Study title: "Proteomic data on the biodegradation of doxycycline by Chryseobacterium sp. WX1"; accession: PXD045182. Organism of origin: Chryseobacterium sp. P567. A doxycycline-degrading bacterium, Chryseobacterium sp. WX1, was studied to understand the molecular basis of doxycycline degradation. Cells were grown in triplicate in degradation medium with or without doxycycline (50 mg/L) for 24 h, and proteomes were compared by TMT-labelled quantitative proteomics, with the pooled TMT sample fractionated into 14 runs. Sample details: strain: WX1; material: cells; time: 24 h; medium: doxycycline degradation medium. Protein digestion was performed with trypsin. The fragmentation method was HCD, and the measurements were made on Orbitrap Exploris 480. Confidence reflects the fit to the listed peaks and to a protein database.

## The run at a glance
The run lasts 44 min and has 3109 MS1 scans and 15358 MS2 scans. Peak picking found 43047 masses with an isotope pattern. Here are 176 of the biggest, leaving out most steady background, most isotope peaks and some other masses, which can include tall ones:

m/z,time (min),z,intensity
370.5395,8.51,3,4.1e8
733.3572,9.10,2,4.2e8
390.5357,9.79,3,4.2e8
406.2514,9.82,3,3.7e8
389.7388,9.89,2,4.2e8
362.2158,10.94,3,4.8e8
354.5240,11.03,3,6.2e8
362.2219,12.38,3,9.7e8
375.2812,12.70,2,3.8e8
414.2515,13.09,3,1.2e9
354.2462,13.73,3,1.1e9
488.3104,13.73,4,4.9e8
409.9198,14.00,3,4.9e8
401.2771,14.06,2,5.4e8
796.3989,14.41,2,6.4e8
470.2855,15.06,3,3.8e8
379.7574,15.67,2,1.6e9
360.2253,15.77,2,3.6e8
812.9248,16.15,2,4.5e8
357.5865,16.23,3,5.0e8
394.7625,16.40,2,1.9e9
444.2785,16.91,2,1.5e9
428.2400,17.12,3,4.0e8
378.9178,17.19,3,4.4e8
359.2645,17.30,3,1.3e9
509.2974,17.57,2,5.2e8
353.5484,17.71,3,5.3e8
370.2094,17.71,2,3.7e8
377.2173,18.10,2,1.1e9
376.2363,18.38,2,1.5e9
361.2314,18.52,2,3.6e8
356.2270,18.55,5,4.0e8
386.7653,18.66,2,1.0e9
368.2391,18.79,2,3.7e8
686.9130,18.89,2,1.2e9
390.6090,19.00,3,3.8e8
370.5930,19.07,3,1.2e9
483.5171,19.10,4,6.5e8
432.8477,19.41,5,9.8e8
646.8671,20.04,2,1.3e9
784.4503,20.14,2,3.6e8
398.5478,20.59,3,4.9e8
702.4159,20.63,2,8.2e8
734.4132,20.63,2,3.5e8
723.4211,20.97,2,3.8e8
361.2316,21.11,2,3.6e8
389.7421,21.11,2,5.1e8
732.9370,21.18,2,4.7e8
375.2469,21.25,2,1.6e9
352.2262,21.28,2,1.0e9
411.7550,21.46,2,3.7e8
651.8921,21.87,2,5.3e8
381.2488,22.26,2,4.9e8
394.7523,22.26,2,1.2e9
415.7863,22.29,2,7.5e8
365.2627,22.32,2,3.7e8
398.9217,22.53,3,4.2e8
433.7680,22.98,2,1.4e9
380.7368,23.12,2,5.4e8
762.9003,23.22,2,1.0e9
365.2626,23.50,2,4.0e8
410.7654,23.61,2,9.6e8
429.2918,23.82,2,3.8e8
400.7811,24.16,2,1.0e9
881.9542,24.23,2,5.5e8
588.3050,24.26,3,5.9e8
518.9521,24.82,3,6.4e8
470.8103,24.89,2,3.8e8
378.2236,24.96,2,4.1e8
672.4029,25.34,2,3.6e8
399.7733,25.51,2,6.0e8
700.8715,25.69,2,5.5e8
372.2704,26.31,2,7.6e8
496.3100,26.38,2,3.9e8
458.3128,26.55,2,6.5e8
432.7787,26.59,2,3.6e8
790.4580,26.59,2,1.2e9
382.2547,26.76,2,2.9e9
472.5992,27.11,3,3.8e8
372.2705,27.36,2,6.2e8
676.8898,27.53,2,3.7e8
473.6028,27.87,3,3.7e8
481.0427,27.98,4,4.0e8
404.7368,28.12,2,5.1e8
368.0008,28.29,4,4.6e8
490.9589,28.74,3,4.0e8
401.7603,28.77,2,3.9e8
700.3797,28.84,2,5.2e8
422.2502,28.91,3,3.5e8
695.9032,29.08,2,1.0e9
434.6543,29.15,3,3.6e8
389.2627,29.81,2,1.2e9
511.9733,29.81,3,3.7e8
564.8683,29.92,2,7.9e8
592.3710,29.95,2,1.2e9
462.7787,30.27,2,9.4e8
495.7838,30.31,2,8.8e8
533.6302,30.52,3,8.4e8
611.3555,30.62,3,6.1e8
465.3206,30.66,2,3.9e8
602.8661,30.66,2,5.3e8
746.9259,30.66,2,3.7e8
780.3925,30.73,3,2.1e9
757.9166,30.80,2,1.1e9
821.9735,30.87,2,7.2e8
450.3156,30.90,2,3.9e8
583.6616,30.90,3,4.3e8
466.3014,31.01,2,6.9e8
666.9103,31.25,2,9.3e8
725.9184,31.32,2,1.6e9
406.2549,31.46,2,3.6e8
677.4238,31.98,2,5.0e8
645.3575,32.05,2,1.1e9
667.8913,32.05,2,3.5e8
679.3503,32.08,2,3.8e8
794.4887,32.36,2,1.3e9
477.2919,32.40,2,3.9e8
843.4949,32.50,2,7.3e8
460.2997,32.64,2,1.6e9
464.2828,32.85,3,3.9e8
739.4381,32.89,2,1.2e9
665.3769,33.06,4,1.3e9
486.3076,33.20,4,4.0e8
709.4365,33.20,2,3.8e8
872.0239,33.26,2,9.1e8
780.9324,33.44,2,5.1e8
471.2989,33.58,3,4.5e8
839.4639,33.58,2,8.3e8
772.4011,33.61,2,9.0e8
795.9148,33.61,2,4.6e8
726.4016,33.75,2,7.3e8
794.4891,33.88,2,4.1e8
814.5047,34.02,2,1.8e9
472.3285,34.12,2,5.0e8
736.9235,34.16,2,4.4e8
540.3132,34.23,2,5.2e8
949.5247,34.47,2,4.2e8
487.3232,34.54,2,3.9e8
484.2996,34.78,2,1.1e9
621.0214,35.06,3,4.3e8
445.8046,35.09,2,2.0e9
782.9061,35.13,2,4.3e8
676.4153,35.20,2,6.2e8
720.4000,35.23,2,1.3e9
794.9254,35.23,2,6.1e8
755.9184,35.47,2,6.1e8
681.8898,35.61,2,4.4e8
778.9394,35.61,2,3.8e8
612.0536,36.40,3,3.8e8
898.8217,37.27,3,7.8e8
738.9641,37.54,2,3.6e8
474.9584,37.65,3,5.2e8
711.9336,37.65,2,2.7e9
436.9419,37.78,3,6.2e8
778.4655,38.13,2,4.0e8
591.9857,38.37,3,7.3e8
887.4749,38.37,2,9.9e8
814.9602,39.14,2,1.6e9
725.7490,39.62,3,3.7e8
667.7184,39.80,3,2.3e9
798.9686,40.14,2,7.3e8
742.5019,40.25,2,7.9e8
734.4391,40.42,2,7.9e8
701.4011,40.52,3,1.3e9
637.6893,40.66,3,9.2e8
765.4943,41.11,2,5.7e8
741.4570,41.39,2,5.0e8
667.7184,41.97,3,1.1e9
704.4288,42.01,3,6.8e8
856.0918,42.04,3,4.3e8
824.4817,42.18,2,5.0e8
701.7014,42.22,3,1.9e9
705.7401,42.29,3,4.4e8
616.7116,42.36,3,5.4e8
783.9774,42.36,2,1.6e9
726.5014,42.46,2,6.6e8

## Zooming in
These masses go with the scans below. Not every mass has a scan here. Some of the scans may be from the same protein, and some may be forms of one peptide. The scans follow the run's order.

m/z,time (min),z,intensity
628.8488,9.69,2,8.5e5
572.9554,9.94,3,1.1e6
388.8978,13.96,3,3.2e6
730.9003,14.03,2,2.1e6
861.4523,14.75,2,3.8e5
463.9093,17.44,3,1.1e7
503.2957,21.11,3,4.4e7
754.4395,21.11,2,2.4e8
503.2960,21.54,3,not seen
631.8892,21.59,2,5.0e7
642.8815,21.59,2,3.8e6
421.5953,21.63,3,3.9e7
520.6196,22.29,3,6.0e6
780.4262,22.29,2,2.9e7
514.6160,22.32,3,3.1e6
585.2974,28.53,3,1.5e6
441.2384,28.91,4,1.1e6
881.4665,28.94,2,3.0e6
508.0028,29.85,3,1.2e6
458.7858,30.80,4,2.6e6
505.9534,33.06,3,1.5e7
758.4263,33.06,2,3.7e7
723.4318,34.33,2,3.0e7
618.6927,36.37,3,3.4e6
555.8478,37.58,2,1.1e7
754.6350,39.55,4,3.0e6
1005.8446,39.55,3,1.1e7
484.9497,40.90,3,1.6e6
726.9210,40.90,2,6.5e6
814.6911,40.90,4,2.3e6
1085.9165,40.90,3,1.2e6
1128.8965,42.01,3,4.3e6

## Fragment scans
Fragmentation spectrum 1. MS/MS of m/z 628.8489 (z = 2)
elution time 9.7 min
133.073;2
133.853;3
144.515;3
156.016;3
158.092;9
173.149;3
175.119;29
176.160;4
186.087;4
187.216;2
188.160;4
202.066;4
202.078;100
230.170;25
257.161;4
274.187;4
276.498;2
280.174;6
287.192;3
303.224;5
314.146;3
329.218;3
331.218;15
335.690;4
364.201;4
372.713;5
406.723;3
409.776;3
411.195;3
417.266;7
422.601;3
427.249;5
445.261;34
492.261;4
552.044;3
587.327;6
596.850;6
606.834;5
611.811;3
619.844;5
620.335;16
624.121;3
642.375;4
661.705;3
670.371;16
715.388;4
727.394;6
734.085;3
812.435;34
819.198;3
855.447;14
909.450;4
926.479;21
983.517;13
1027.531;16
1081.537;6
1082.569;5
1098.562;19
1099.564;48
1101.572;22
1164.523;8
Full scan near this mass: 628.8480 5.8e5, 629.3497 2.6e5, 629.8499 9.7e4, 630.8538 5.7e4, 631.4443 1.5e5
Likeliest peptide: [TMT6plex]-TNPQGQQVR
Chance of being right: 99%
Not ruled out: none
Protein: Efflux RND transporter permease subunit (EU348_15835, A0A411DQD1, Chryseobacterium indologenes)
Matched peaks:
ion	m/z
y1	175.119
y2	274.187
y5	587.327
y6	715.388
y7	812.435
y7 2+	406.723
y8	926.479
b1	331.218
b2	445.261
b4	670.371
b5	727.394
b6	855.447
b7	983.517
b8	1082.569
y1-NH3	158.092
y2-NH3	257.161
y8-NH3	909.450
b2-H2O	427.249
a1	303.224
a2	417.266
a4	642.375
parent-H2O 2+	619.844
parent-NH3 2+	620.335
int(QG)	186.087
int(QGQ)	314.146
int(PQGQ)	411.195
whole tag	230.170

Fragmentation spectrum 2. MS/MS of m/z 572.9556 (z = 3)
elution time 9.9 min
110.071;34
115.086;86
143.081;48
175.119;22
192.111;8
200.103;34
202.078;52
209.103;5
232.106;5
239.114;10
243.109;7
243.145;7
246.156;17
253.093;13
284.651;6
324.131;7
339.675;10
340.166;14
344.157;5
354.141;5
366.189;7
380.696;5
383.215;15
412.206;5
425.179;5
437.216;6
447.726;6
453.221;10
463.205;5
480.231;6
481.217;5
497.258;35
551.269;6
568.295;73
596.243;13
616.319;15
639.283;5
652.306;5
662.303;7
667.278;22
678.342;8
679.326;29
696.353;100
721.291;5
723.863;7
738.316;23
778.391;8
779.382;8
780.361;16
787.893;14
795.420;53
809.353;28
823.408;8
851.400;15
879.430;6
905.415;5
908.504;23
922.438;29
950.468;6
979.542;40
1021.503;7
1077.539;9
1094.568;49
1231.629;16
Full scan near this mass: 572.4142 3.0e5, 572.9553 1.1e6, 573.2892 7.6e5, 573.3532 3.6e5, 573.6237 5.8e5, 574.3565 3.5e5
Likeliest peptide: AAGANTHDALVQANHAR
Chance of being right: 99%
Not ruled out: none
Protein: Efflux RND transporter permease subunit (EU348_15835, A0A411DQD1, Chryseobacterium indologenes)
Matched peaks:
ion	m/z
y1	175.119
y2	246.156
y3	383.215
y3 2+	192.111
y4	497.258
y5	568.295
y5 2+	284.651
y6	696.353
y7	795.420
y8	908.504
y9	979.542
y10	1094.568
y11	1231.629
y11 2+	616.319
y13 2+	723.863
y15 2+	787.893
y16 2+	823.408
b2	143.081
b3	200.103
b8	738.316
b9	809.353
b10	922.438
b11	1021.503
y3-NH3	366.189
y4-NH3	480.231
y5-NH3	551.269
y6-NH3	679.326
y6-NH3 2+	340.166
y7-NH3	778.391
y10-NH3	1077.539
y15-NH3 2+	779.382
b8-NH3	721.291
b10-NH3	905.415
a2	115.086
int(HA)	209.103
int(TH)	239.114
int(GAN)	243.109
int(HD)	253.093
int(HDA)	324.131
int(GANT)	344.157
int(THD)	354.141
int(THDA)	425.179
int(HDAL)	437.216
H immonium	110.071

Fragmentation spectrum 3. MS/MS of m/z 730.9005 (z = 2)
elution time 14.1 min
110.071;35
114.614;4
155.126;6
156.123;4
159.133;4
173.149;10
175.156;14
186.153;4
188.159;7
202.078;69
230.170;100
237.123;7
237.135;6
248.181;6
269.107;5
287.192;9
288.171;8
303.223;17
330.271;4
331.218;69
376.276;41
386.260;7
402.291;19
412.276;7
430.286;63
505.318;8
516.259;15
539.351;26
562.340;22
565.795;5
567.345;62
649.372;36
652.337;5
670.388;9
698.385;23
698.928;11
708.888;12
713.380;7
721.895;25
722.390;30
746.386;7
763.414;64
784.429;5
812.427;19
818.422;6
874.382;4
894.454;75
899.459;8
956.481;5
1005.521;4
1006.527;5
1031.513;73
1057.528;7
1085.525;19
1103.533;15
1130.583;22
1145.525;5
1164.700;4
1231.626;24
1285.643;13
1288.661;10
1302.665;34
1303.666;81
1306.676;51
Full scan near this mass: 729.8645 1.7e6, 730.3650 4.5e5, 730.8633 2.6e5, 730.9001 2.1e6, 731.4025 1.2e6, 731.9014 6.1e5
Likeliest peptide: [TMT6plex]-TVHMNSGEK[TMT6plex]
Chance of being right: 99%
Not ruled out: none
Protein: Vgr family protein (EU348_11690, A0A411DN57, Chryseobacterium indologenes)
Matched peaks:
ion	m/z
y1	376.276
y2	505.318
y3	562.340
y4	649.372
y5	763.414
y6	894.454
y7	1031.513
y7 2+	516.259
y8	1130.583
y8 2+	565.795
b1	331.218
b2	430.286
b3	567.345
b4	698.385
b5	812.427
b6	899.459
b7	956.481
b8	1085.525
y5-NH3	746.386
b2-H2O	412.276
a1	303.223
a2	402.291
a3	539.351
a4	670.388
a5	784.429
a8	1057.528
parent-H2O 2+	721.895
parent-NH3 2+	722.390
int(VH)	237.135
int(HM)	269.107
H immonium	110.071
whole tag	230.170

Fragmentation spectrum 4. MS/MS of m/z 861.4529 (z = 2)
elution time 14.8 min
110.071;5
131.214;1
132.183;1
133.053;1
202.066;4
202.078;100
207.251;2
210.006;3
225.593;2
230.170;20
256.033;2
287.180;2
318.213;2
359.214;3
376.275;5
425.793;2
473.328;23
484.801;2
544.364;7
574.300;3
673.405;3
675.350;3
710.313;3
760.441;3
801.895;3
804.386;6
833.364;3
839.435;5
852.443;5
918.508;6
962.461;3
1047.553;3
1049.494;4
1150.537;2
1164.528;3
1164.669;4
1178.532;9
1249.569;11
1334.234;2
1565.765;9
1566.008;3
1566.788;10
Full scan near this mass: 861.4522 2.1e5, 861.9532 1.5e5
Likeliest peptide: [TMT6plex]-ENTTEASSEAPK[TMT6plex]
Chance of being right: 99%
Not ruled out: none
Protein: Hemin ABC transporter substrate-binding protein (EU348_08890, A0A411DLP3, Chryseobacterium indologenes)
Matched peaks:
ion	m/z
y1	376.275
y2	473.328
y3	544.364
y4	673.405
y5	760.441
y7	918.508
y8	1047.553
b1	359.214
b3	574.300
b4	675.350
b5	804.386
b7	962.461
b8	1049.494
b9	1178.532
b10	1249.569
a9	1150.537
parent-H2O 2+	852.443
whole tag	230.170

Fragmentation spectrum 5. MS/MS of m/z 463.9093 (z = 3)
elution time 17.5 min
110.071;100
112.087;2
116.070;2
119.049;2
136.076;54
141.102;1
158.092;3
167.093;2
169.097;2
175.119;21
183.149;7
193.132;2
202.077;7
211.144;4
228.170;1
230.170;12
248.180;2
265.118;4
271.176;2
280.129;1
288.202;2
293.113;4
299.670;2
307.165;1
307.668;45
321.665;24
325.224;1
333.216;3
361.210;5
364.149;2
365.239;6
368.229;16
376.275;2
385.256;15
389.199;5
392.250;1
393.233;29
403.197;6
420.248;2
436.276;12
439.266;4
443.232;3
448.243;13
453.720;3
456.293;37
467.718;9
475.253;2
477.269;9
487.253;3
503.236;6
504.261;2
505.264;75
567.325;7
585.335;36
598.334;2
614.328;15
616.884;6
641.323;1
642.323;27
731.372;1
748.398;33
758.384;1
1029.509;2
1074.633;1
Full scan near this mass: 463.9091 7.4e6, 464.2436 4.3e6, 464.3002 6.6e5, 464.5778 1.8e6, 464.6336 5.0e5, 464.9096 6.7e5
Likeliest peptide: [TMT6plex]-MSGHYEAPIR
Chance of being right: 99%
Not ruled out: none
Protein: Hydrogenase (EG352_15725, A0A1Z3W6N2, Chryseobacterium indologenes)
Matched peaks:
ion	m/z
y1	175.119
y2	288.202
y3	385.256
y3 2+	193.132
y4	456.293
y5	585.335
y6	748.398
y7 2+	443.232
y9	1029.509
b1	361.210
b2	448.243
b3	505.264
b4	642.323
b4 2+	321.665
b5 2+	403.197
b6 2+	467.718
b7 2+	503.236
y1-NH3	158.092
y2-NH3	271.176
y3-NH3	368.229
y4-NH3	439.266
y5-H2O	567.325
y6-NH3	731.372
b3-H2O	487.253
a1	333.216
a2	420.248
a3	477.269
a4	614.328
int(AP-CO)	141.102
int(AP)	169.097
int(PI-CO)	183.149
int(PI)	211.144
int(YE-CO)	265.118
int(YE)	293.113
int(YEA)	364.149
H immonium	110.071
R-NH3 immonium	112.087
Y immonium	136.076
whole tag	230.170

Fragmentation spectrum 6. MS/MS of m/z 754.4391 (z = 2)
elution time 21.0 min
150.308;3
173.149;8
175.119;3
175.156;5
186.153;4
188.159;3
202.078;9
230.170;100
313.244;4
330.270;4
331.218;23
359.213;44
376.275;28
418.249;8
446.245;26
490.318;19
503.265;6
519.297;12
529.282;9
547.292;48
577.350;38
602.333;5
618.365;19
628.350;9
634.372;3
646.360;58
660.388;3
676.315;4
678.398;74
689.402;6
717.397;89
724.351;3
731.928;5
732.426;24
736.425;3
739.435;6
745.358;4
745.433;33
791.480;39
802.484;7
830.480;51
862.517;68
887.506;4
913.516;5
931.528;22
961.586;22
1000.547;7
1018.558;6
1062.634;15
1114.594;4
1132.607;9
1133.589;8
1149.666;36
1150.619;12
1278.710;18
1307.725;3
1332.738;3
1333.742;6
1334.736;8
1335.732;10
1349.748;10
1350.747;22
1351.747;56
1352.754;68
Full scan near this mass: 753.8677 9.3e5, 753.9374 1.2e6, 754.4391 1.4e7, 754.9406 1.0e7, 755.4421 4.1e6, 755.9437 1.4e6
Likeliest peptide: [TMT6plex]-ESTVAITSNK[TMT6plex]
Chance of being right: 99%
Not ruled out: none
Protein: Uncharacterized protein (EG352_17345, A0A1Z3W876, Chryseobacterium indologenes)
Matched peaks:
ion	m/z
y1	376.275
y2	490.318
y3	577.350
y4	678.398
y5	791.480
y6	862.517
y7	961.586
y8	1062.634
y9	1149.666
b1	359.213
b2	446.245
b3	547.292
b4	646.360
b5	717.397
b6	830.480
b7	931.528
b8	1018.558
b9	1132.607
y4-H2O	660.388
b3-H2O	529.282
b4-H2O	628.350
b7-H2O	913.516
b8-H2O	1000.547
b9-H2O	1114.594
a1	331.218
a2	418.249
a3	519.297
a4	618.365
a5	689.402
a6	802.484
parent-H2O 2+	745.433
whole tag	230.170

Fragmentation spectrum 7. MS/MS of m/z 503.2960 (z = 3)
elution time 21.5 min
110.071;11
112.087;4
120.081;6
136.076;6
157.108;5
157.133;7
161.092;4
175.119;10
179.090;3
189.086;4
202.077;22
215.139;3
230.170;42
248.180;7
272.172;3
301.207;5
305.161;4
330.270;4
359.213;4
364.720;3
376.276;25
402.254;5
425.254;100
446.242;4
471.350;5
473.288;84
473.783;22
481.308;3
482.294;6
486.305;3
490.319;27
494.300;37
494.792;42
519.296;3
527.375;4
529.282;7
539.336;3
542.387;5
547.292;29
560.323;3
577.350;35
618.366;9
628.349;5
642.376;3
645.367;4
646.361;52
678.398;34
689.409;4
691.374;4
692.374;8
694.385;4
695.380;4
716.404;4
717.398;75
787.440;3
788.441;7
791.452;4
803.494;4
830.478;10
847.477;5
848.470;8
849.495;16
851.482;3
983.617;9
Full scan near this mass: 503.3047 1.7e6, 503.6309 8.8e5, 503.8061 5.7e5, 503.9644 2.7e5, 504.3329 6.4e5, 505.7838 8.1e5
The same neutral mass as scan 6, at another charge. Shared peaks include scan 6's b3, b4, b5, b6, y1, y2, y3 and y4.
Likeliest peptide: [TMT6plex]-ESTVAITSNK[TMT6plex]
Chance of being right: 99%
Not ruled out: none
Protein: Uncharacterized protein (EG352_17345, A0A1Z3W876, Chryseobacterium indologenes)
Matched peaks:
ion	m/z
y1	376.276
y2	490.319
y3	577.350
y4	678.398
b1	359.213
b2	446.242
b3	547.292
b4	646.361
b5	717.398
b6	830.478
y2-NH3	473.288
y3-NH3	560.323
b3-H2O	529.282
b4-H2O	628.349
a3	519.296
a4	618.366
int(ST-CO)	161.092
int(ST)	189.086
int(IT)	215.139
whole tag	230.170

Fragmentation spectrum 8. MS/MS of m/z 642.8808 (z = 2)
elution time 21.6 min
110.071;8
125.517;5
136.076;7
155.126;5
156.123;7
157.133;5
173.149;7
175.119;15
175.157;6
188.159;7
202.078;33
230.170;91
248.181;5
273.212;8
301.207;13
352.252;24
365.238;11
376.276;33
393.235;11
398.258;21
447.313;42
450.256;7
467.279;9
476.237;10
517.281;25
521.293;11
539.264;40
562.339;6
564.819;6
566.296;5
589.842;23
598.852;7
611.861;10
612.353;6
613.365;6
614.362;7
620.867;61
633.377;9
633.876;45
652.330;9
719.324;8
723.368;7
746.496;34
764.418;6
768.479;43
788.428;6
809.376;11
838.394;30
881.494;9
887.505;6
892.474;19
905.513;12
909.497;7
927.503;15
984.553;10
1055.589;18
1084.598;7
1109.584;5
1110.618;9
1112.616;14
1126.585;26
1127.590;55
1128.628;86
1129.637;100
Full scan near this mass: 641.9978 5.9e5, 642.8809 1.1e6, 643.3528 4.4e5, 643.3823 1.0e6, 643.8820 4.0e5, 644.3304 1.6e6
Likeliest peptide: not identified

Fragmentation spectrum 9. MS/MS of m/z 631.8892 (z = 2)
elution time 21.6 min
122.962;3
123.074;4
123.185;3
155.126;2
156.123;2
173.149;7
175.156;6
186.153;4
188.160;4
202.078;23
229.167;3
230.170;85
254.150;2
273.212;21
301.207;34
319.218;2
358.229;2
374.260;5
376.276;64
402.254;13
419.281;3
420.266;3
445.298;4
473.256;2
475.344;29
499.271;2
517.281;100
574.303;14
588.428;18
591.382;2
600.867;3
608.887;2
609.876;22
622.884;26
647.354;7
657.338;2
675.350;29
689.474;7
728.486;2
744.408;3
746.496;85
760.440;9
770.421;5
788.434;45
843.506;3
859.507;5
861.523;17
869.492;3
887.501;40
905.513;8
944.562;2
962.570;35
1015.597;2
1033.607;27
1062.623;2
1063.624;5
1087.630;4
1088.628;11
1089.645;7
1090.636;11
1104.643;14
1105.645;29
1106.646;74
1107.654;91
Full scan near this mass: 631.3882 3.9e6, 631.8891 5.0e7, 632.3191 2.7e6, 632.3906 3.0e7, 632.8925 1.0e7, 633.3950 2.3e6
Likeliest peptide: [TMT6plex]-ATDGTLVK[TMT6plex]
Chance of being right: 99%
Not ruled out: none
Protein: Uncharacterized protein (EG352_17345, A0A1Z3W876, Chryseobacterium indologenes)
Matched peaks:
ion	m/z
y1	376.276
y2	475.344
y3	588.428
y4	689.474
y5	746.496
y6	861.523
y7	962.570
b1	301.207
b2	402.254
b3	517.281
b4	574.303
b5	675.350
b6	788.434
b7	887.501
y5-H2O	728.486
y6-H2O	843.506
y7-H2O	944.562
b3-H2O	499.271
b5-H2O	657.338
b6-H2O	770.421
b7-H2O	869.492
a1	273.212
a2	374.260
a5	647.354
a6	760.440
a7	859.507
parent-H2O 2+	622.884
whole tag	230.170

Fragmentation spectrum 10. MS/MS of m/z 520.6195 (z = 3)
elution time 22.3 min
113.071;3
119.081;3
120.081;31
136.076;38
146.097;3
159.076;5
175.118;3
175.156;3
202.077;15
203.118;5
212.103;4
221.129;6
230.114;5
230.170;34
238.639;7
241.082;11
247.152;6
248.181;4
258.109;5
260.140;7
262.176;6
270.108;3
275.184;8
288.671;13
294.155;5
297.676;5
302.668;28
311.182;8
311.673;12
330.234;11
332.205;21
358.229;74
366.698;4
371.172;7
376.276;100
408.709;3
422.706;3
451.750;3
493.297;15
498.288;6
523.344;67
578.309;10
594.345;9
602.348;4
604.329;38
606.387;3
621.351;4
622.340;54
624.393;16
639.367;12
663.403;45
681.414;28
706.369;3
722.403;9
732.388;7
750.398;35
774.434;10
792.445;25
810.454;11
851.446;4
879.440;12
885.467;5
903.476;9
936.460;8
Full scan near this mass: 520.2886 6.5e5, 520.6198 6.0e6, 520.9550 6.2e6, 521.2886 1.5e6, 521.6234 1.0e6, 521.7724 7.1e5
Likeliest peptide: [TMT6plex]-QYTQEGTFK[TMT6plex]
Chance of being right: 99%
Not ruled out: none
Protein: 1,4-alpha-glucan branching protein (EU348_04245, A0A411DJ89, Chryseobacterium indologenes)
Matched peaks:
ion	m/z
y1	376.276
y2	523.344
y2 2+	262.176
y3	624.393
y4	681.414
y5	810.454
b1	358.229
b3	622.340
b4	750.398
b5	879.440
b6	936.460
y3-H2O	606.387
y4-H2O	663.403
y4-H2O 2+	332.205
y5-H2O	792.445
b3-H2O	604.329
b4-H2O	732.388
a1	330.234
a2	493.297
a3	594.345
a4	722.403
a5	851.446
int(GT)	159.076
int(TQ-H2O)	212.103
int(TQ)	230.114
int(QE)	258.109
F immonium	120.081
Y immonium	136.076
whole tag	230.170

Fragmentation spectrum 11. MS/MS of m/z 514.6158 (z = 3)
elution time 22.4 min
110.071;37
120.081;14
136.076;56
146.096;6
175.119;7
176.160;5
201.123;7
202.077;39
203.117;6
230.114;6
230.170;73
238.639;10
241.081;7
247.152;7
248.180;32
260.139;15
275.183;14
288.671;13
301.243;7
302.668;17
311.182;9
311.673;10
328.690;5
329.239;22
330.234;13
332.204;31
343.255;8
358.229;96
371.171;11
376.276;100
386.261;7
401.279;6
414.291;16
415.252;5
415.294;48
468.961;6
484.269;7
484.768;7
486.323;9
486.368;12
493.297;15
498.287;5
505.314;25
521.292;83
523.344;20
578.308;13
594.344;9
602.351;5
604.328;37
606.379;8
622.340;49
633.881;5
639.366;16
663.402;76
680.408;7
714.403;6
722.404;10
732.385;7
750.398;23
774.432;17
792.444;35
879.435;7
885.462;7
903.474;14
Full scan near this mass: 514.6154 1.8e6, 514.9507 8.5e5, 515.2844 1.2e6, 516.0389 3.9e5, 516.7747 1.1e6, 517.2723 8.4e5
Against scan 10, this peptide measures about 18.01 Da lighter. The peaks in common include that scan's b1, b3, b4, b5, y1 and y2. Shifted by that mass: scan 10's y3 to 606.379, y4 to 663.402, y5 to 792.444.
Likeliest peptide: [TMT6plex]-QYTQEGT[Dehydrated]FK[TMT6plex]
Chance of being right: 90%
Not ruled out: none
Protein: 1,4-alpha-glucan branching protein (EU348_04245, A0A411DJ89, Chryseobacterium indologenes)
Matched peaks:
ion	m/z
y1	376.276
y2	523.344
y3	606.379
y4	663.402
y4 2+	332.204
y5	792.444
b1	358.229
b2	521.292
b3	622.340
b4	750.398
b5	879.435
y5-H2O	774.432
y6-NH3	903.474
b3-H2O	604.328
b4-H2O	732.385
a1	330.234
a2	493.297
a3	594.344
a4	722.404
int(TQ)	230.114
F immonium	120.081
Y immonium	136.076
whole tag	230.170

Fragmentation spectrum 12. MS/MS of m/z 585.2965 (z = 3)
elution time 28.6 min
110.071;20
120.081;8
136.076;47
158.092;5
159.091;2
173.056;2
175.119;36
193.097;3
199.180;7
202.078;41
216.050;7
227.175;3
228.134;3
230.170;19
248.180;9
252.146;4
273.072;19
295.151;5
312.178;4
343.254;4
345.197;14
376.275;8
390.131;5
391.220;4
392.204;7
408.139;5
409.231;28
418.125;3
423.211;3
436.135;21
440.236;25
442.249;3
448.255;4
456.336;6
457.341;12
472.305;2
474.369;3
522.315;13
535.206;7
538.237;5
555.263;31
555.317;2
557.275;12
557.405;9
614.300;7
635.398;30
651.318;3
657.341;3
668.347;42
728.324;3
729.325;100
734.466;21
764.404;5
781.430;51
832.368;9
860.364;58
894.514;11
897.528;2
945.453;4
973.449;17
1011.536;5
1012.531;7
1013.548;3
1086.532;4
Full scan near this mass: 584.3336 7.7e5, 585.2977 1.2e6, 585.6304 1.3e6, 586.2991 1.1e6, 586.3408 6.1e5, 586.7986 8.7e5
Likeliest peptide: [TMT6plex]-DPDGN[Deamidated]MILIDQHR
Chance of being right: 99%
Not ruled out: none
Protein: VOC family protein (EG352_06370, A0AAD0YUK6, Chryseobacterium indologenes)
Matched peaks:
ion	m/z
y1	175.119
y2	312.178
y3	440.236
y4	555.263
y5	668.347
y6	781.430
y6 2+	391.220
y7	894.514
b1	345.197
b2	442.249
b3	557.275
b4	614.300
b5	729.325
b6	860.364
b7	973.449
b8	1086.532
y1-NH3	158.092
y2-NH3	295.151
y3-NH3	423.211
y4-NH3	538.237
y5-NH3	651.318
y6-NH3	764.404
a6	832.368
a7	945.453
int(DG)	173.056
int(IL-CO)	199.180
int(IL)	227.175
H immonium	110.071
whole tag	230.170

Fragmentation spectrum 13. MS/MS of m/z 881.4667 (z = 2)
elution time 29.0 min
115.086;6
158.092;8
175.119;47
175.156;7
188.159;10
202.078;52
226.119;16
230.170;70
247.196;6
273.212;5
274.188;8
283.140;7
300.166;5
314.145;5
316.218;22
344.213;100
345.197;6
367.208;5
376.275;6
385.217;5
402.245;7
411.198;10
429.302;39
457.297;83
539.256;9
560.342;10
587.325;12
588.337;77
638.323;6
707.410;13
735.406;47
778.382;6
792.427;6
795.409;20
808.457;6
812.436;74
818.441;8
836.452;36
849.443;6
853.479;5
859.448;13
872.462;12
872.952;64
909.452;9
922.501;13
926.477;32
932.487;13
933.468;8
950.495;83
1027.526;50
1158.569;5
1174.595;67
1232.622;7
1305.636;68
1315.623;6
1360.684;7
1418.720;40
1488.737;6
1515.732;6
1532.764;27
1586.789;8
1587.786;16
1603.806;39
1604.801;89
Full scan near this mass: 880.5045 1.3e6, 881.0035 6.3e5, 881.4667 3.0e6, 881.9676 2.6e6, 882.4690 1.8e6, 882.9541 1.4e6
Compared with scan 1, this peptide measures about 505.24 Da heavier. Shared peaks include that scan's y1, y2, y5, y7 and y8. Shifted by that mass: scan 1's b1 to 836.452 (b5 here), b2 to 950.495 (b6 here), b5 to 1232.622 (b9 here), b6 to 1360.684 (b10 here), b7 to 1488.737 (b11 here).
Likeliest peptide: [TMT6plex]-NLMFTNPQGQQVR
Chance of being right: 99%
Not ruled out: none
Protein: Efflux RND transporter permease subunit (EU348_15835, A0A411DQD1, Chryseobacterium indologenes)
Matched peaks:
ion	m/z
y1	175.119
y2	274.188
y3	402.245
y5	587.325
y7	812.436
y8	926.477
y9	1027.526
y10	1174.595
y11	1305.636
y12	1418.720
b1	344.213
b2	457.297
b3	588.337
b4	735.406
b5	836.452
b6	950.495
b9	1232.622
b10	1360.684
b11	1488.737
y1-NH3	158.092
y3-NH3	385.217
y7-NH3	795.409
y8-NH3	909.452
b5-H2O	818.441
b6-H2O	932.487
b6-NH3	933.468
b8-NH3	1158.569
a1	316.218
a2	429.302
a3	560.342
a4	707.410
a5	808.457
a6	922.501
parent-H2O 2+	872.462
parent-NH3 2+	872.952
int(PQ)	226.119
int(PQG)	283.140
int(QGQ)	314.145
int(PQGQ)	411.198
int(PQGQQ)	539.256
int(PQGQQV)	638.323
whole tag	230.170

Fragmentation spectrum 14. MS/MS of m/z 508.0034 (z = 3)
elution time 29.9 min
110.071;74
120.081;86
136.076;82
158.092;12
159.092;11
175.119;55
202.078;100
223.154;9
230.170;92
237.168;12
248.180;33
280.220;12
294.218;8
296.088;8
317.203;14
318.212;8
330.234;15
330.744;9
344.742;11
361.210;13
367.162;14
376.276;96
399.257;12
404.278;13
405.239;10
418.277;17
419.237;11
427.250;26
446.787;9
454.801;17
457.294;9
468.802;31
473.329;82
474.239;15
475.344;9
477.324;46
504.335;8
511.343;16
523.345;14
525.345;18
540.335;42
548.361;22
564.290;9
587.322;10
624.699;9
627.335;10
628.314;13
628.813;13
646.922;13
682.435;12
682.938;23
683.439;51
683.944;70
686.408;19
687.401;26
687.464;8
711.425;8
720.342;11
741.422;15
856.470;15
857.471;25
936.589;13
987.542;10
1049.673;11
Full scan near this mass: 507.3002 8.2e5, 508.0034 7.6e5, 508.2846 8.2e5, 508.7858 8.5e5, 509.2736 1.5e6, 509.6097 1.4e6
Likeliest peptide: [TMT6plex]-K[TMT6plex]TFTLPK[TMT6plex]
Chance of being right: 98%
Not ruled out: none
Protein: Uncharacterized protein (EG352_17345, A0A1Z3W876, Chryseobacterium indologenes)
Matched peaks:
ion	m/z
y1	376.276
y2	473.329
y2 2+	237.168
y4	687.464
b1 2+	294.218
b2 2+	344.742
b3 2+	418.277
b4	936.589
b4 2+	468.802
b5	1049.673
b5 2+	525.345
F immonium	120.081
whole tag	230.170

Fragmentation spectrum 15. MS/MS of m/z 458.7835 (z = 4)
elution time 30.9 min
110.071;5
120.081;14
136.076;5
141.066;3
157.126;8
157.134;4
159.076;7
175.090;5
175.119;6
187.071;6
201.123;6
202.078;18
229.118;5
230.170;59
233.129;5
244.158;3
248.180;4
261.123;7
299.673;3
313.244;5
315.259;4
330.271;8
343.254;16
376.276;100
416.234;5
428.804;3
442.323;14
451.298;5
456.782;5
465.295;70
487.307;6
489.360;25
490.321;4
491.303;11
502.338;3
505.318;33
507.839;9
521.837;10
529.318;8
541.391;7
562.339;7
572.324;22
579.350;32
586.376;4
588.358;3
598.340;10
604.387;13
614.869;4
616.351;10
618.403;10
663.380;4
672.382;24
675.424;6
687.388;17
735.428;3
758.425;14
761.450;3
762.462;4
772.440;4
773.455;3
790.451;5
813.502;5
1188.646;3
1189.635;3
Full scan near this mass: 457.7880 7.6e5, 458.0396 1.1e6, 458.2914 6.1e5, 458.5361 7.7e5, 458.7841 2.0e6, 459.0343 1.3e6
Likeliest peptide: [TMT6plex]-LNDK[TMT6plex]IDADLK[TMT6plex]
Chance of being right: 99%
Not ruled out: none
Protein: Hemin ABC transporter substrate-binding protein (EU348_08890, A0A411DLP3, Chryseobacterium indologenes)
Matched peaks:
ion	m/z
y1	376.276
y2	489.360
y3	604.387
y4	675.424
y5	790.451
b1	343.254
b3	572.324
b4 2+	465.295
b5 2+	521.837
b6 2+	579.350
b7 2+	614.869
b8 2+	672.382
y3-H2O	586.376
y5-H2O	772.440
b4-NH3 2+	456.782
b8-H2O 2+	663.380
a1	315.259
int(DA-CO)	159.076
int(DA)	187.071
int(ID-CO)	201.123
int(ID)	229.118
whole tag	230.170

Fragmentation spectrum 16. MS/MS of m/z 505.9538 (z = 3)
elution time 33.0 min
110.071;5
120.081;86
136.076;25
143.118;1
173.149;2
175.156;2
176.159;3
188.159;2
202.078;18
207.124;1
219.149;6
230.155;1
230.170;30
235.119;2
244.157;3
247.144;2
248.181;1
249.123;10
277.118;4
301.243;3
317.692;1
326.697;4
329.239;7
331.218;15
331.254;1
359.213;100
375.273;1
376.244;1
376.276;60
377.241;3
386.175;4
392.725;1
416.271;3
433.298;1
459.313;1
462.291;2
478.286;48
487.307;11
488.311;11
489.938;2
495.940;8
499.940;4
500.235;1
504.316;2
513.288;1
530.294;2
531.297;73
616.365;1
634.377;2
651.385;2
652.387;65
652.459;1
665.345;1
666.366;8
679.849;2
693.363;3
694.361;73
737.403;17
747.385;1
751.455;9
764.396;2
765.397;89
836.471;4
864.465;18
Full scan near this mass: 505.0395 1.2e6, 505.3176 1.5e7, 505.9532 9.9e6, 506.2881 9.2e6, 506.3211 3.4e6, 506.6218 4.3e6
Likeliest peptide: [TMT6plex]-VSDYAVFEK[TMT6plex]
Chance of being right: 99%
Not ruled out: none
Protein: 1,4-alpha-glucan branching protein (EU348_04245, A0A411DJ89, Chryseobacterium indologenes)
Matched peaks:
ion	m/z
y1	376.276
y3	652.387
y3 2+	326.697
y4	751.455
b1	329.239
b2	416.271
b3	531.297
b4	694.361
b5	765.397
b6	864.465
y2-H2O	487.307
y2-H2O 2+	244.157
y3-H2O	634.377
y3-H2O 2+	317.692
b3-H2O	513.288
b5-H2O	747.385
a1	301.243
a4	666.366
a5	737.403
a6	836.471
int(VF-CO)	219.149
int(VF)	247.144
int(FE-CO)	249.123
int(FE)	277.118
F immonium	120.081
Y immonium	136.076
whole tag	230.170

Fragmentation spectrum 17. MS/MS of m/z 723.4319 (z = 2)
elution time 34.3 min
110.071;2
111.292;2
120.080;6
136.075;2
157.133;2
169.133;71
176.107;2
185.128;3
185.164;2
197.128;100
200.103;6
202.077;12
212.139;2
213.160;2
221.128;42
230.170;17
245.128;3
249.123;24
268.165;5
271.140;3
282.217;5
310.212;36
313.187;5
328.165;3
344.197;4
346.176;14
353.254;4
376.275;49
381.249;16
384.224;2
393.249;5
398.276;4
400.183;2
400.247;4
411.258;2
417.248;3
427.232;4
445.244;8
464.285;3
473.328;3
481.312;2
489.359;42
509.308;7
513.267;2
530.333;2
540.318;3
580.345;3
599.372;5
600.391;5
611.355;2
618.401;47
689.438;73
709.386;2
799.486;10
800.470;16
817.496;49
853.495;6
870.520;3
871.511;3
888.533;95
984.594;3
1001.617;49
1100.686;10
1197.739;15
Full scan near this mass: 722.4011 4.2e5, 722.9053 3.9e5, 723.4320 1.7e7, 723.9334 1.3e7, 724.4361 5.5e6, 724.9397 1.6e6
Likeliest peptide: TFPVIAQAELK[TMT6plex]
Chance of being right: 99%
Not ruled out: none
Protein: Hydrogenase (EG352_15725, A0A1Z3W6N2, Chryseobacterium indologenes)
Matched peaks:
ion	m/z
y1	376.275
y2	489.359
y3	618.401
y4	689.438
y5	817.496
y6	888.533
y7	1001.617
y8	1100.686
y9	1197.739
y9 2+	599.372
b2	249.123
b3	346.176
b4	445.244
y3-H2O	600.391
y5-H2O	799.486
y5-NH3	800.470
y5-H2O 2+	400.247
y6-H2O	870.520
y6-NH3	871.511
y7-NH3	984.594
b3-H2O	328.165
b4-H2O	427.232
b5-H2O	540.318
b6-H2O	611.355
a2	221.128
a4	417.248
int(IA-CO)	157.133
int(PV-CO)	169.133
int(IA)	185.128
int(VI-CO)	185.164
int(PV)	197.128
int(AQ)	200.103
int(VI)	213.160
int(FP)	245.128
int(AQA)	271.140
int(PVI)	310.212
int(IAQ)	313.187
int(FPV)	344.197
int(PVIA)	381.249
int(IAQA)	384.224
int(AQAE)	400.183
int(PVIAQ)	509.308
int(PVIAQA)	580.345
F immonium	120.080
whole tag	230.170

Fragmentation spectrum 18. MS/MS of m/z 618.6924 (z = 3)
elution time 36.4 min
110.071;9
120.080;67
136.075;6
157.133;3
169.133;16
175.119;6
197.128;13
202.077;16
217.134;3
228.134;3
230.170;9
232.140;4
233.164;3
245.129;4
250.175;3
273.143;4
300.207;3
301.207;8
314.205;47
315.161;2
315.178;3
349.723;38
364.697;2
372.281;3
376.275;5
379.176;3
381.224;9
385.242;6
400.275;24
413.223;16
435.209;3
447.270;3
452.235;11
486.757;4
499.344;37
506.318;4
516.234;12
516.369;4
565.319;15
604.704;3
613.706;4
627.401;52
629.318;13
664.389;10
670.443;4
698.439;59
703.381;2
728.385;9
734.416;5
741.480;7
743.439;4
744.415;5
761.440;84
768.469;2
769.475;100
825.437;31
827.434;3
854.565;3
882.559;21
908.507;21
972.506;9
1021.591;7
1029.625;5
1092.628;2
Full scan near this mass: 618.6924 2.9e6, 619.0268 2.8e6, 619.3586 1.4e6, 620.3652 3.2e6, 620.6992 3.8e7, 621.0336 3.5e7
Likeliest peptide: [TMT6plex]-AVVQAAIFPVIHM[Oxidation]GR
Chance of being right: 99%
Not ruled out: none
Protein: Hydrogenase (EG352_15725, A0A1Z3W6N2, Chryseobacterium indologenes)
Matched peaks:
ion	m/z
y1	175.119
y2	232.140
y3	379.176
y4	516.234
y5	629.318
y5 2+	315.161
y6	728.385
y6 2+	364.697
y7	825.437
y7 2+	413.223
y8	972.506
y8 2+	486.757
b1	301.207
b2	400.275
b3	499.344
b4	627.401
b5	698.439
b6	769.475
b7	882.559
b8	1029.625
y3-CH4SO	315.178
y4-CH4SO	452.235
y5-CH4SO	565.319
y6-CH4SO	664.389
y7-CH4SO	761.440
y7-CH4SO 2+	381.224
y8-CH4SO	908.507
y9-CH4SO	1021.591
y10-CH4SO	1092.628
a2	372.281
a5	670.443
a6	741.480
a7	854.565
int(PV-CO)	169.133
int(PV)	197.128
int(FP-CO)	217.134
int(VQ)	228.134
int(FP)	245.129
int(PVIH)	447.270
H immonium	110.071
F immonium	120.080
whole tag	230.170

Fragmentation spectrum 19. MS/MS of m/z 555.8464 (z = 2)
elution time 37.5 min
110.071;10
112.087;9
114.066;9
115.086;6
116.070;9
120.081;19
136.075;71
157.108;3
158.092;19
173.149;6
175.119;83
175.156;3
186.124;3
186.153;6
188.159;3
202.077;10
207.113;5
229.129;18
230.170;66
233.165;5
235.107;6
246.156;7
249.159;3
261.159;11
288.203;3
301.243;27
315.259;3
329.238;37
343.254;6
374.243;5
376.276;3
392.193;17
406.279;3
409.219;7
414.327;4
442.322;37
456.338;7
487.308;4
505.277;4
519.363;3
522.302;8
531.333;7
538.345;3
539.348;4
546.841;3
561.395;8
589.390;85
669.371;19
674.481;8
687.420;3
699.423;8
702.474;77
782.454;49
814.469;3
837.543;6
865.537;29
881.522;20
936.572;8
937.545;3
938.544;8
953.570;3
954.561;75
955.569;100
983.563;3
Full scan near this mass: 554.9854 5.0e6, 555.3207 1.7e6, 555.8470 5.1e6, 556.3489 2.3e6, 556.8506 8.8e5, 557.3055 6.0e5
Likeliest peptide: [TMT6plex]-VLFIYAR
Chance of being right: 99%
Not ruled out: none
Protein: Hemin ABC transporter substrate-binding protein (EU348_08890, A0A411DLP3, Chryseobacterium indologenes)
Matched peaks:
ion	m/z
y1	175.119
y2	246.156
y3	409.219
y4	522.302
y5	669.371
y6	782.454
b1	329.238
b2	442.322
b3	589.390
b4	702.474
b5	865.537
b6	936.572
y1-H2O	157.108
y1-NH3	158.092
y2-NH3	229.129
y3-NH3	392.193
y4-NH3	505.277
a1	301.243
a2	414.327
a3	561.395
a4	674.481
a5	837.543
parent-H2O 2+	546.841
int(YA-CO)	207.113
int(LF-CO)	233.165
int(YA)	235.107
int(LF)	261.159
int(LFI)	374.243
R-NH3 immonium	112.087
F immonium	120.081
Y immonium	136.075
whole tag	230.170

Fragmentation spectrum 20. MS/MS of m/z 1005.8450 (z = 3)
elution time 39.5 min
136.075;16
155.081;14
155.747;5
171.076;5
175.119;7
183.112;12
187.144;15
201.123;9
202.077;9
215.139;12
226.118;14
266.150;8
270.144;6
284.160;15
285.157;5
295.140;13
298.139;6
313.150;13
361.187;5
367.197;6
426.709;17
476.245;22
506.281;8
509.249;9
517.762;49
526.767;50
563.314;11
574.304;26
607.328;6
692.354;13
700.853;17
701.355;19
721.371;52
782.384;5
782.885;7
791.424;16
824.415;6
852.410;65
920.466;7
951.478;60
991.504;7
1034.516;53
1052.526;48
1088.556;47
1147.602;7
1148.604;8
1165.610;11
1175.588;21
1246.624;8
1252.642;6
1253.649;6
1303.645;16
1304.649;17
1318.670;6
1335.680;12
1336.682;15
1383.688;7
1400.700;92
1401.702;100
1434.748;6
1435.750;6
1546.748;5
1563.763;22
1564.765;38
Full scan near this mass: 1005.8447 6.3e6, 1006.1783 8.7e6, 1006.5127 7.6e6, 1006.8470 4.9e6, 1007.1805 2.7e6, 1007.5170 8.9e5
Likeliest peptide: [TMT6plex]-FETNMVTISTVYPGASPAEVETSVTR
Chance of being right: 99%
Not ruled out: none
Protein: Efflux RND transporter permease subunit (EU348_15835, A0A411DQD1, Chryseobacterium indologenes)
Matched peaks:
ion	m/z
y1	175.119
y5	563.314
y6	692.354
y7	791.424
y8	920.466
y9	991.504
y10	1088.556
y11	1175.588
y12	1246.624
y13	1303.645
y14	1400.700
y14 2+	700.853
y15	1563.763
y15 2+	782.384
b2	506.281
b3	607.328
b4	721.371
b5	852.410
b6	951.478
b7	1052.526
b8	1165.610
b9	1252.642
y15-NH3	1546.748
b7-H2O	1034.516
b8-H2O	1147.602
b10-H2O	1335.680
b11-H2O	1434.748
a5	824.415
int(PG)	155.081
int(VT-H2O)	183.112
int(TI-CO)	187.144
int(VT)	201.123
int(TI)	215.139
int(PGA)	226.118
int(PAE)	298.139
int(PGAS)	313.150
Y immonium	136.075
y14 2+ isotope	701.355
y15 2+ isotope	782.885
b8-H2O isotope	1148.604
b9 isotope	1253.649
y13 isotope	1304.649
b10-H2O isotope	1336.682
y14 isotope	1401.702
b11-H2O isotope	1435.750
y15 isotope	1564.765

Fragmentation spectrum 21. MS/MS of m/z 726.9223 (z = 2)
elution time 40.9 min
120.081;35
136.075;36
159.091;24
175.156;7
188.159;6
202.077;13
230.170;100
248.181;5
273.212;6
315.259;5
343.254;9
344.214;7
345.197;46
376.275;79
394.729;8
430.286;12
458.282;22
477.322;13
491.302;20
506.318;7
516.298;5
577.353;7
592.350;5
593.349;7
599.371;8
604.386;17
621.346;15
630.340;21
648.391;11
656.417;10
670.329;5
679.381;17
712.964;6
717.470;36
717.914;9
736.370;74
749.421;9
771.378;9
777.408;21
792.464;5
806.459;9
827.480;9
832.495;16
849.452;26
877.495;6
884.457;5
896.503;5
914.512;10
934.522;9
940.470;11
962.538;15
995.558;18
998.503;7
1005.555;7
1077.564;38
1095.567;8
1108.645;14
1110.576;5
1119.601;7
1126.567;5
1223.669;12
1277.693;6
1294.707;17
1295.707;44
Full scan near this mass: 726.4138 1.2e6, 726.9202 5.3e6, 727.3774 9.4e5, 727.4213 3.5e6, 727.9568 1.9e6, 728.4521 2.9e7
Likeliest peptide: [TMT6plex]-DLYDLLDK[TMT6plex]
Chance of being right: 99%
Not ruled out: none
Protein: Efflux RND transporter permease subunit (EU348_15835, A0A411DQD1, Chryseobacterium indologenes)
Matched peaks:
ion	m/z
y1	376.275
y2	491.302
y3	604.386
y4	717.470
y5	832.495
y6	995.558
y7	1108.645
b1	345.197
b2	458.282
b3	621.346
b4	736.370
b5	849.452
b6	962.538
b7	1077.564
a2	430.286
a3	593.349
parent-H2O 2+	717.914
Y immonium	136.075
whole tag	230.170

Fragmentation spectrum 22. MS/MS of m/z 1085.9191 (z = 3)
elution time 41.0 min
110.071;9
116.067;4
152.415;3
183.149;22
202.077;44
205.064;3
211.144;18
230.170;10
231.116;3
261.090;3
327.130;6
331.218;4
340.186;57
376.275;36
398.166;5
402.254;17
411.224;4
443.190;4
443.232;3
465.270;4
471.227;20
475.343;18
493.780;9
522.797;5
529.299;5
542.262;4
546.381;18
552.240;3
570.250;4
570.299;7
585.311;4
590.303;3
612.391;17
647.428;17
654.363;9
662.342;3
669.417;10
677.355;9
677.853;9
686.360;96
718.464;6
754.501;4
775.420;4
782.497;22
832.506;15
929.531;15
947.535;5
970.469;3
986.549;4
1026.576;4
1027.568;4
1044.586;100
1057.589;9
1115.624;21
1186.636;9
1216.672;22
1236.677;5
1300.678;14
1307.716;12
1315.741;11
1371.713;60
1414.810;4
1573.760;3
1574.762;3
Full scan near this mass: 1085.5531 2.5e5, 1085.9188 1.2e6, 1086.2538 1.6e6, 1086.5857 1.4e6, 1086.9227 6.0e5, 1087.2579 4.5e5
Likeliest peptide: [TMT6plex]-TAPIGIM[Oxidation]GAENAPIEMVVTAPDNATAVK[TMT6plex]
Chance of being right: 99%
Not ruled out: none
Protein: Efflux RND transporter permease subunit (EU348_15835, A0A411DQD1, Chryseobacterium indologenes)
Matched peaks:
ion	m/z
y1	376.275
y2	475.343
y3	546.381
y4	647.428
y5	718.464
y6	832.506
y7	947.535
y8	1044.586
y8 2+	522.797
y9	1115.624
y10	1216.672
y11	1315.741
y12	1414.810
b1	331.218
b2	402.254
b4	612.391
b5	669.417
b6	782.497
b7	929.531
b8	986.549
b9	1057.589
b10	1186.636
b11	1300.678
b12	1371.713
y7-H2O 2+	465.270
y8-H2O	1026.576
y8-NH3	1027.568
b11-CH4SO	1236.677
b12-CH4SO	1307.716
a6	754.501
int(PI-CO)	183.149
int(M[Oxidation]G)	205.064
int(PI)	211.144
int(MV)	231.116
int(EM)	261.090
int(PDN)	327.130
int(PIE)	340.186
int(APDN)	398.166
int(APIE)	411.224
int(PIEM)	471.227
int(PDNATA)	570.250
int(PIEMV)	570.299
whole tag	230.170

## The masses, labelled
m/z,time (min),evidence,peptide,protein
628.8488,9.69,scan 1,[TMT6plex]-TNPQGQQVR,Efflux RND transporter permease subunit (A0A411DQD1)
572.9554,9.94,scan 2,AAGANTHDALVQANHAR,Efflux RND transporter permease subunit (A0A411DQD1)
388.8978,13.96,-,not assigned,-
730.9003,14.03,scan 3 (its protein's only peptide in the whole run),[TMT6plex]-TVHMNSGEK[TMT6plex],Vgr family protein (A0A411DN57) (rests on one peptide)
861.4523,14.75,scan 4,[TMT6plex]-ENTTEASSEAPK[TMT6plex],Hemin ABC transporter substrate-binding protein (A0A411DLP3)
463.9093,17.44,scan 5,[TMT6plex]-MSGHYEAPIR,Hydrogenase (A0A1Z3W6N2)
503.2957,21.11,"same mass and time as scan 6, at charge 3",[TMT6plex]-ESTVAITSNK[TMT6plex],Uncharacterized protein (A0A1Z3W876)
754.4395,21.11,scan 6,[TMT6plex]-ESTVAITSNK[TMT6plex],Uncharacterized protein (A0A1Z3W876)
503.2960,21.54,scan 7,[TMT6plex]-ESTVAITSNK[TMT6plex],Uncharacterized protein (A0A1Z3W876)
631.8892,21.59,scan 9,[TMT6plex]-ATDGTLVK[TMT6plex],Uncharacterized protein (A0A1Z3W876)
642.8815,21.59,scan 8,not assigned,-
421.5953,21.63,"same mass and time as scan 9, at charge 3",[TMT6plex]-ATDGTLVK[TMT6plex],Uncharacterized protein (A0A1Z3W876)
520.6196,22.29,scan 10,[TMT6plex]-QYTQEGTFK[TMT6plex],"1,4-alpha-glucan branching protein (A0A411DJ89)"
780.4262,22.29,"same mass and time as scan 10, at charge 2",[TMT6plex]-QYTQEGTFK[TMT6plex],"1,4-alpha-glucan branching protein (A0A411DJ89)"
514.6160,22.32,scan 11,[TMT6plex]-QYTQEGT[Dehydrated]FK[TMT6plex],"1,4-alpha-glucan branching protein (A0A411DJ89)"
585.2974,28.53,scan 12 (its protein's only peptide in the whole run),[TMT6plex]-DPDGN[Deamidated]MILIDQHR,VOC family protein (A0AAD0YUK6) (rests on one peptide)
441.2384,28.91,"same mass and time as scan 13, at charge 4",[TMT6plex]-NLMFTNPQGQQVR,Efflux RND transporter permease subunit (A0A411DQD1)
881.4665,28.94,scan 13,[TMT6plex]-NLMFTNPQGQQVR,Efflux RND transporter permease subunit (A0A411DQD1)
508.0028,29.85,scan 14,[TMT6plex]-K[TMT6plex]TFTLPK[TMT6plex],Uncharacterized protein (A0A1Z3W876)
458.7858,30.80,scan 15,[TMT6plex]-LNDK[TMT6plex]IDADLK[TMT6plex],Hemin ABC transporter substrate-binding protein (A0A411DLP3)
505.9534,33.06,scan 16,[TMT6plex]-VSDYAVFEK[TMT6plex],"1,4-alpha-glucan branching protein (A0A411DJ89)"
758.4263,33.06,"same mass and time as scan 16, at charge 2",[TMT6plex]-VSDYAVFEK[TMT6plex],"1,4-alpha-glucan branching protein (A0A411DJ89)"
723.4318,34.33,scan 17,TFPVIAQAELK[TMT6plex],Hydrogenase (A0A1Z3W6N2)
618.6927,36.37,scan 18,[TMT6plex]-AVVQAAIFPVIHM[Oxidation]GR,Hydrogenase (A0A1Z3W6N2)
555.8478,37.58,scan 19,[TMT6plex]-VLFIYAR,Hemin ABC transporter substrate-binding protein (A0A411DLP3)
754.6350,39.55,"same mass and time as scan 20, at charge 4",[TMT6plex]-FETNMVTISTVYPGASPAEVETSVTR,Efflux RND transporter permease subunit (A0A411DQD1)
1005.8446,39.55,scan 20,[TMT6plex]-FETNMVTISTVYPGASPAEVETSVTR,Efflux RND transporter permease subunit (A0A411DQD1)
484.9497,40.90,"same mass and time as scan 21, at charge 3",[TMT6plex]-DLYDLLDK[TMT6plex],Efflux RND transporter permease subunit (A0A411DQD1)
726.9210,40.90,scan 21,[TMT6plex]-DLYDLLDK[TMT6plex],Efflux RND transporter permease subunit (A0A411DQD1)
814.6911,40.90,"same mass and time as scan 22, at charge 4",[TMT6plex]-TAPIGIM[Oxidation]GAENAPIEMVVTAPDNATAVK[TMT6plex],Efflux RND transporter permease subunit (A0A411DQD1)
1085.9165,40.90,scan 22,[TMT6plex]-TAPIGIM[Oxidation]GAENAPIEMVVTAPDNATAVK[TMT6plex],Efflux RND transporter permease subunit (A0A411DQD1)
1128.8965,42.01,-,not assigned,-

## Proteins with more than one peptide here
- Scans 1, 2, 13, 20, 21 and 22: 6 peptides of Efflux RND transporter permease subunit (EU348_15835, A0A411DQD1, Chryseobacterium indologenes). These scans cover residues 40-65, 152-159, 663-690, 780-792 and 948-964 of its 1062 residues.
- Scans 4, 15 and 19: 3 peptides of Hemin ABC transporter substrate-binding protein (EU348_08890, A0A411DLP3, Chryseobacterium indologenes). These scans cover residues 26-37, 154-163 and 174-180 of its 292 residues.
- Scans 5, 17 and 18: 3 peptides of Hydrogenase (EG352_15725, A0A1Z3W6N2, Chryseobacterium indologenes). These scans cover residues 1-10, 122-136 and 436-446 of its 465 residues.
- Scans 6, 7, 9 and 14: 3 peptides of Uncharacterized protein (EG352_17345, A0A1Z3W876, Chryseobacterium indologenes). These scans cover residues 72-79 and 88-104 of its 144 residues.
- Scans 10, 11 and 16: 2 peptides of 1,4-alpha-glucan branching protein (EU348_04245, A0A411DJ89, Chryseobacterium indologenes). These scans cover residues 46-54 and 441-449 of its 449 residues.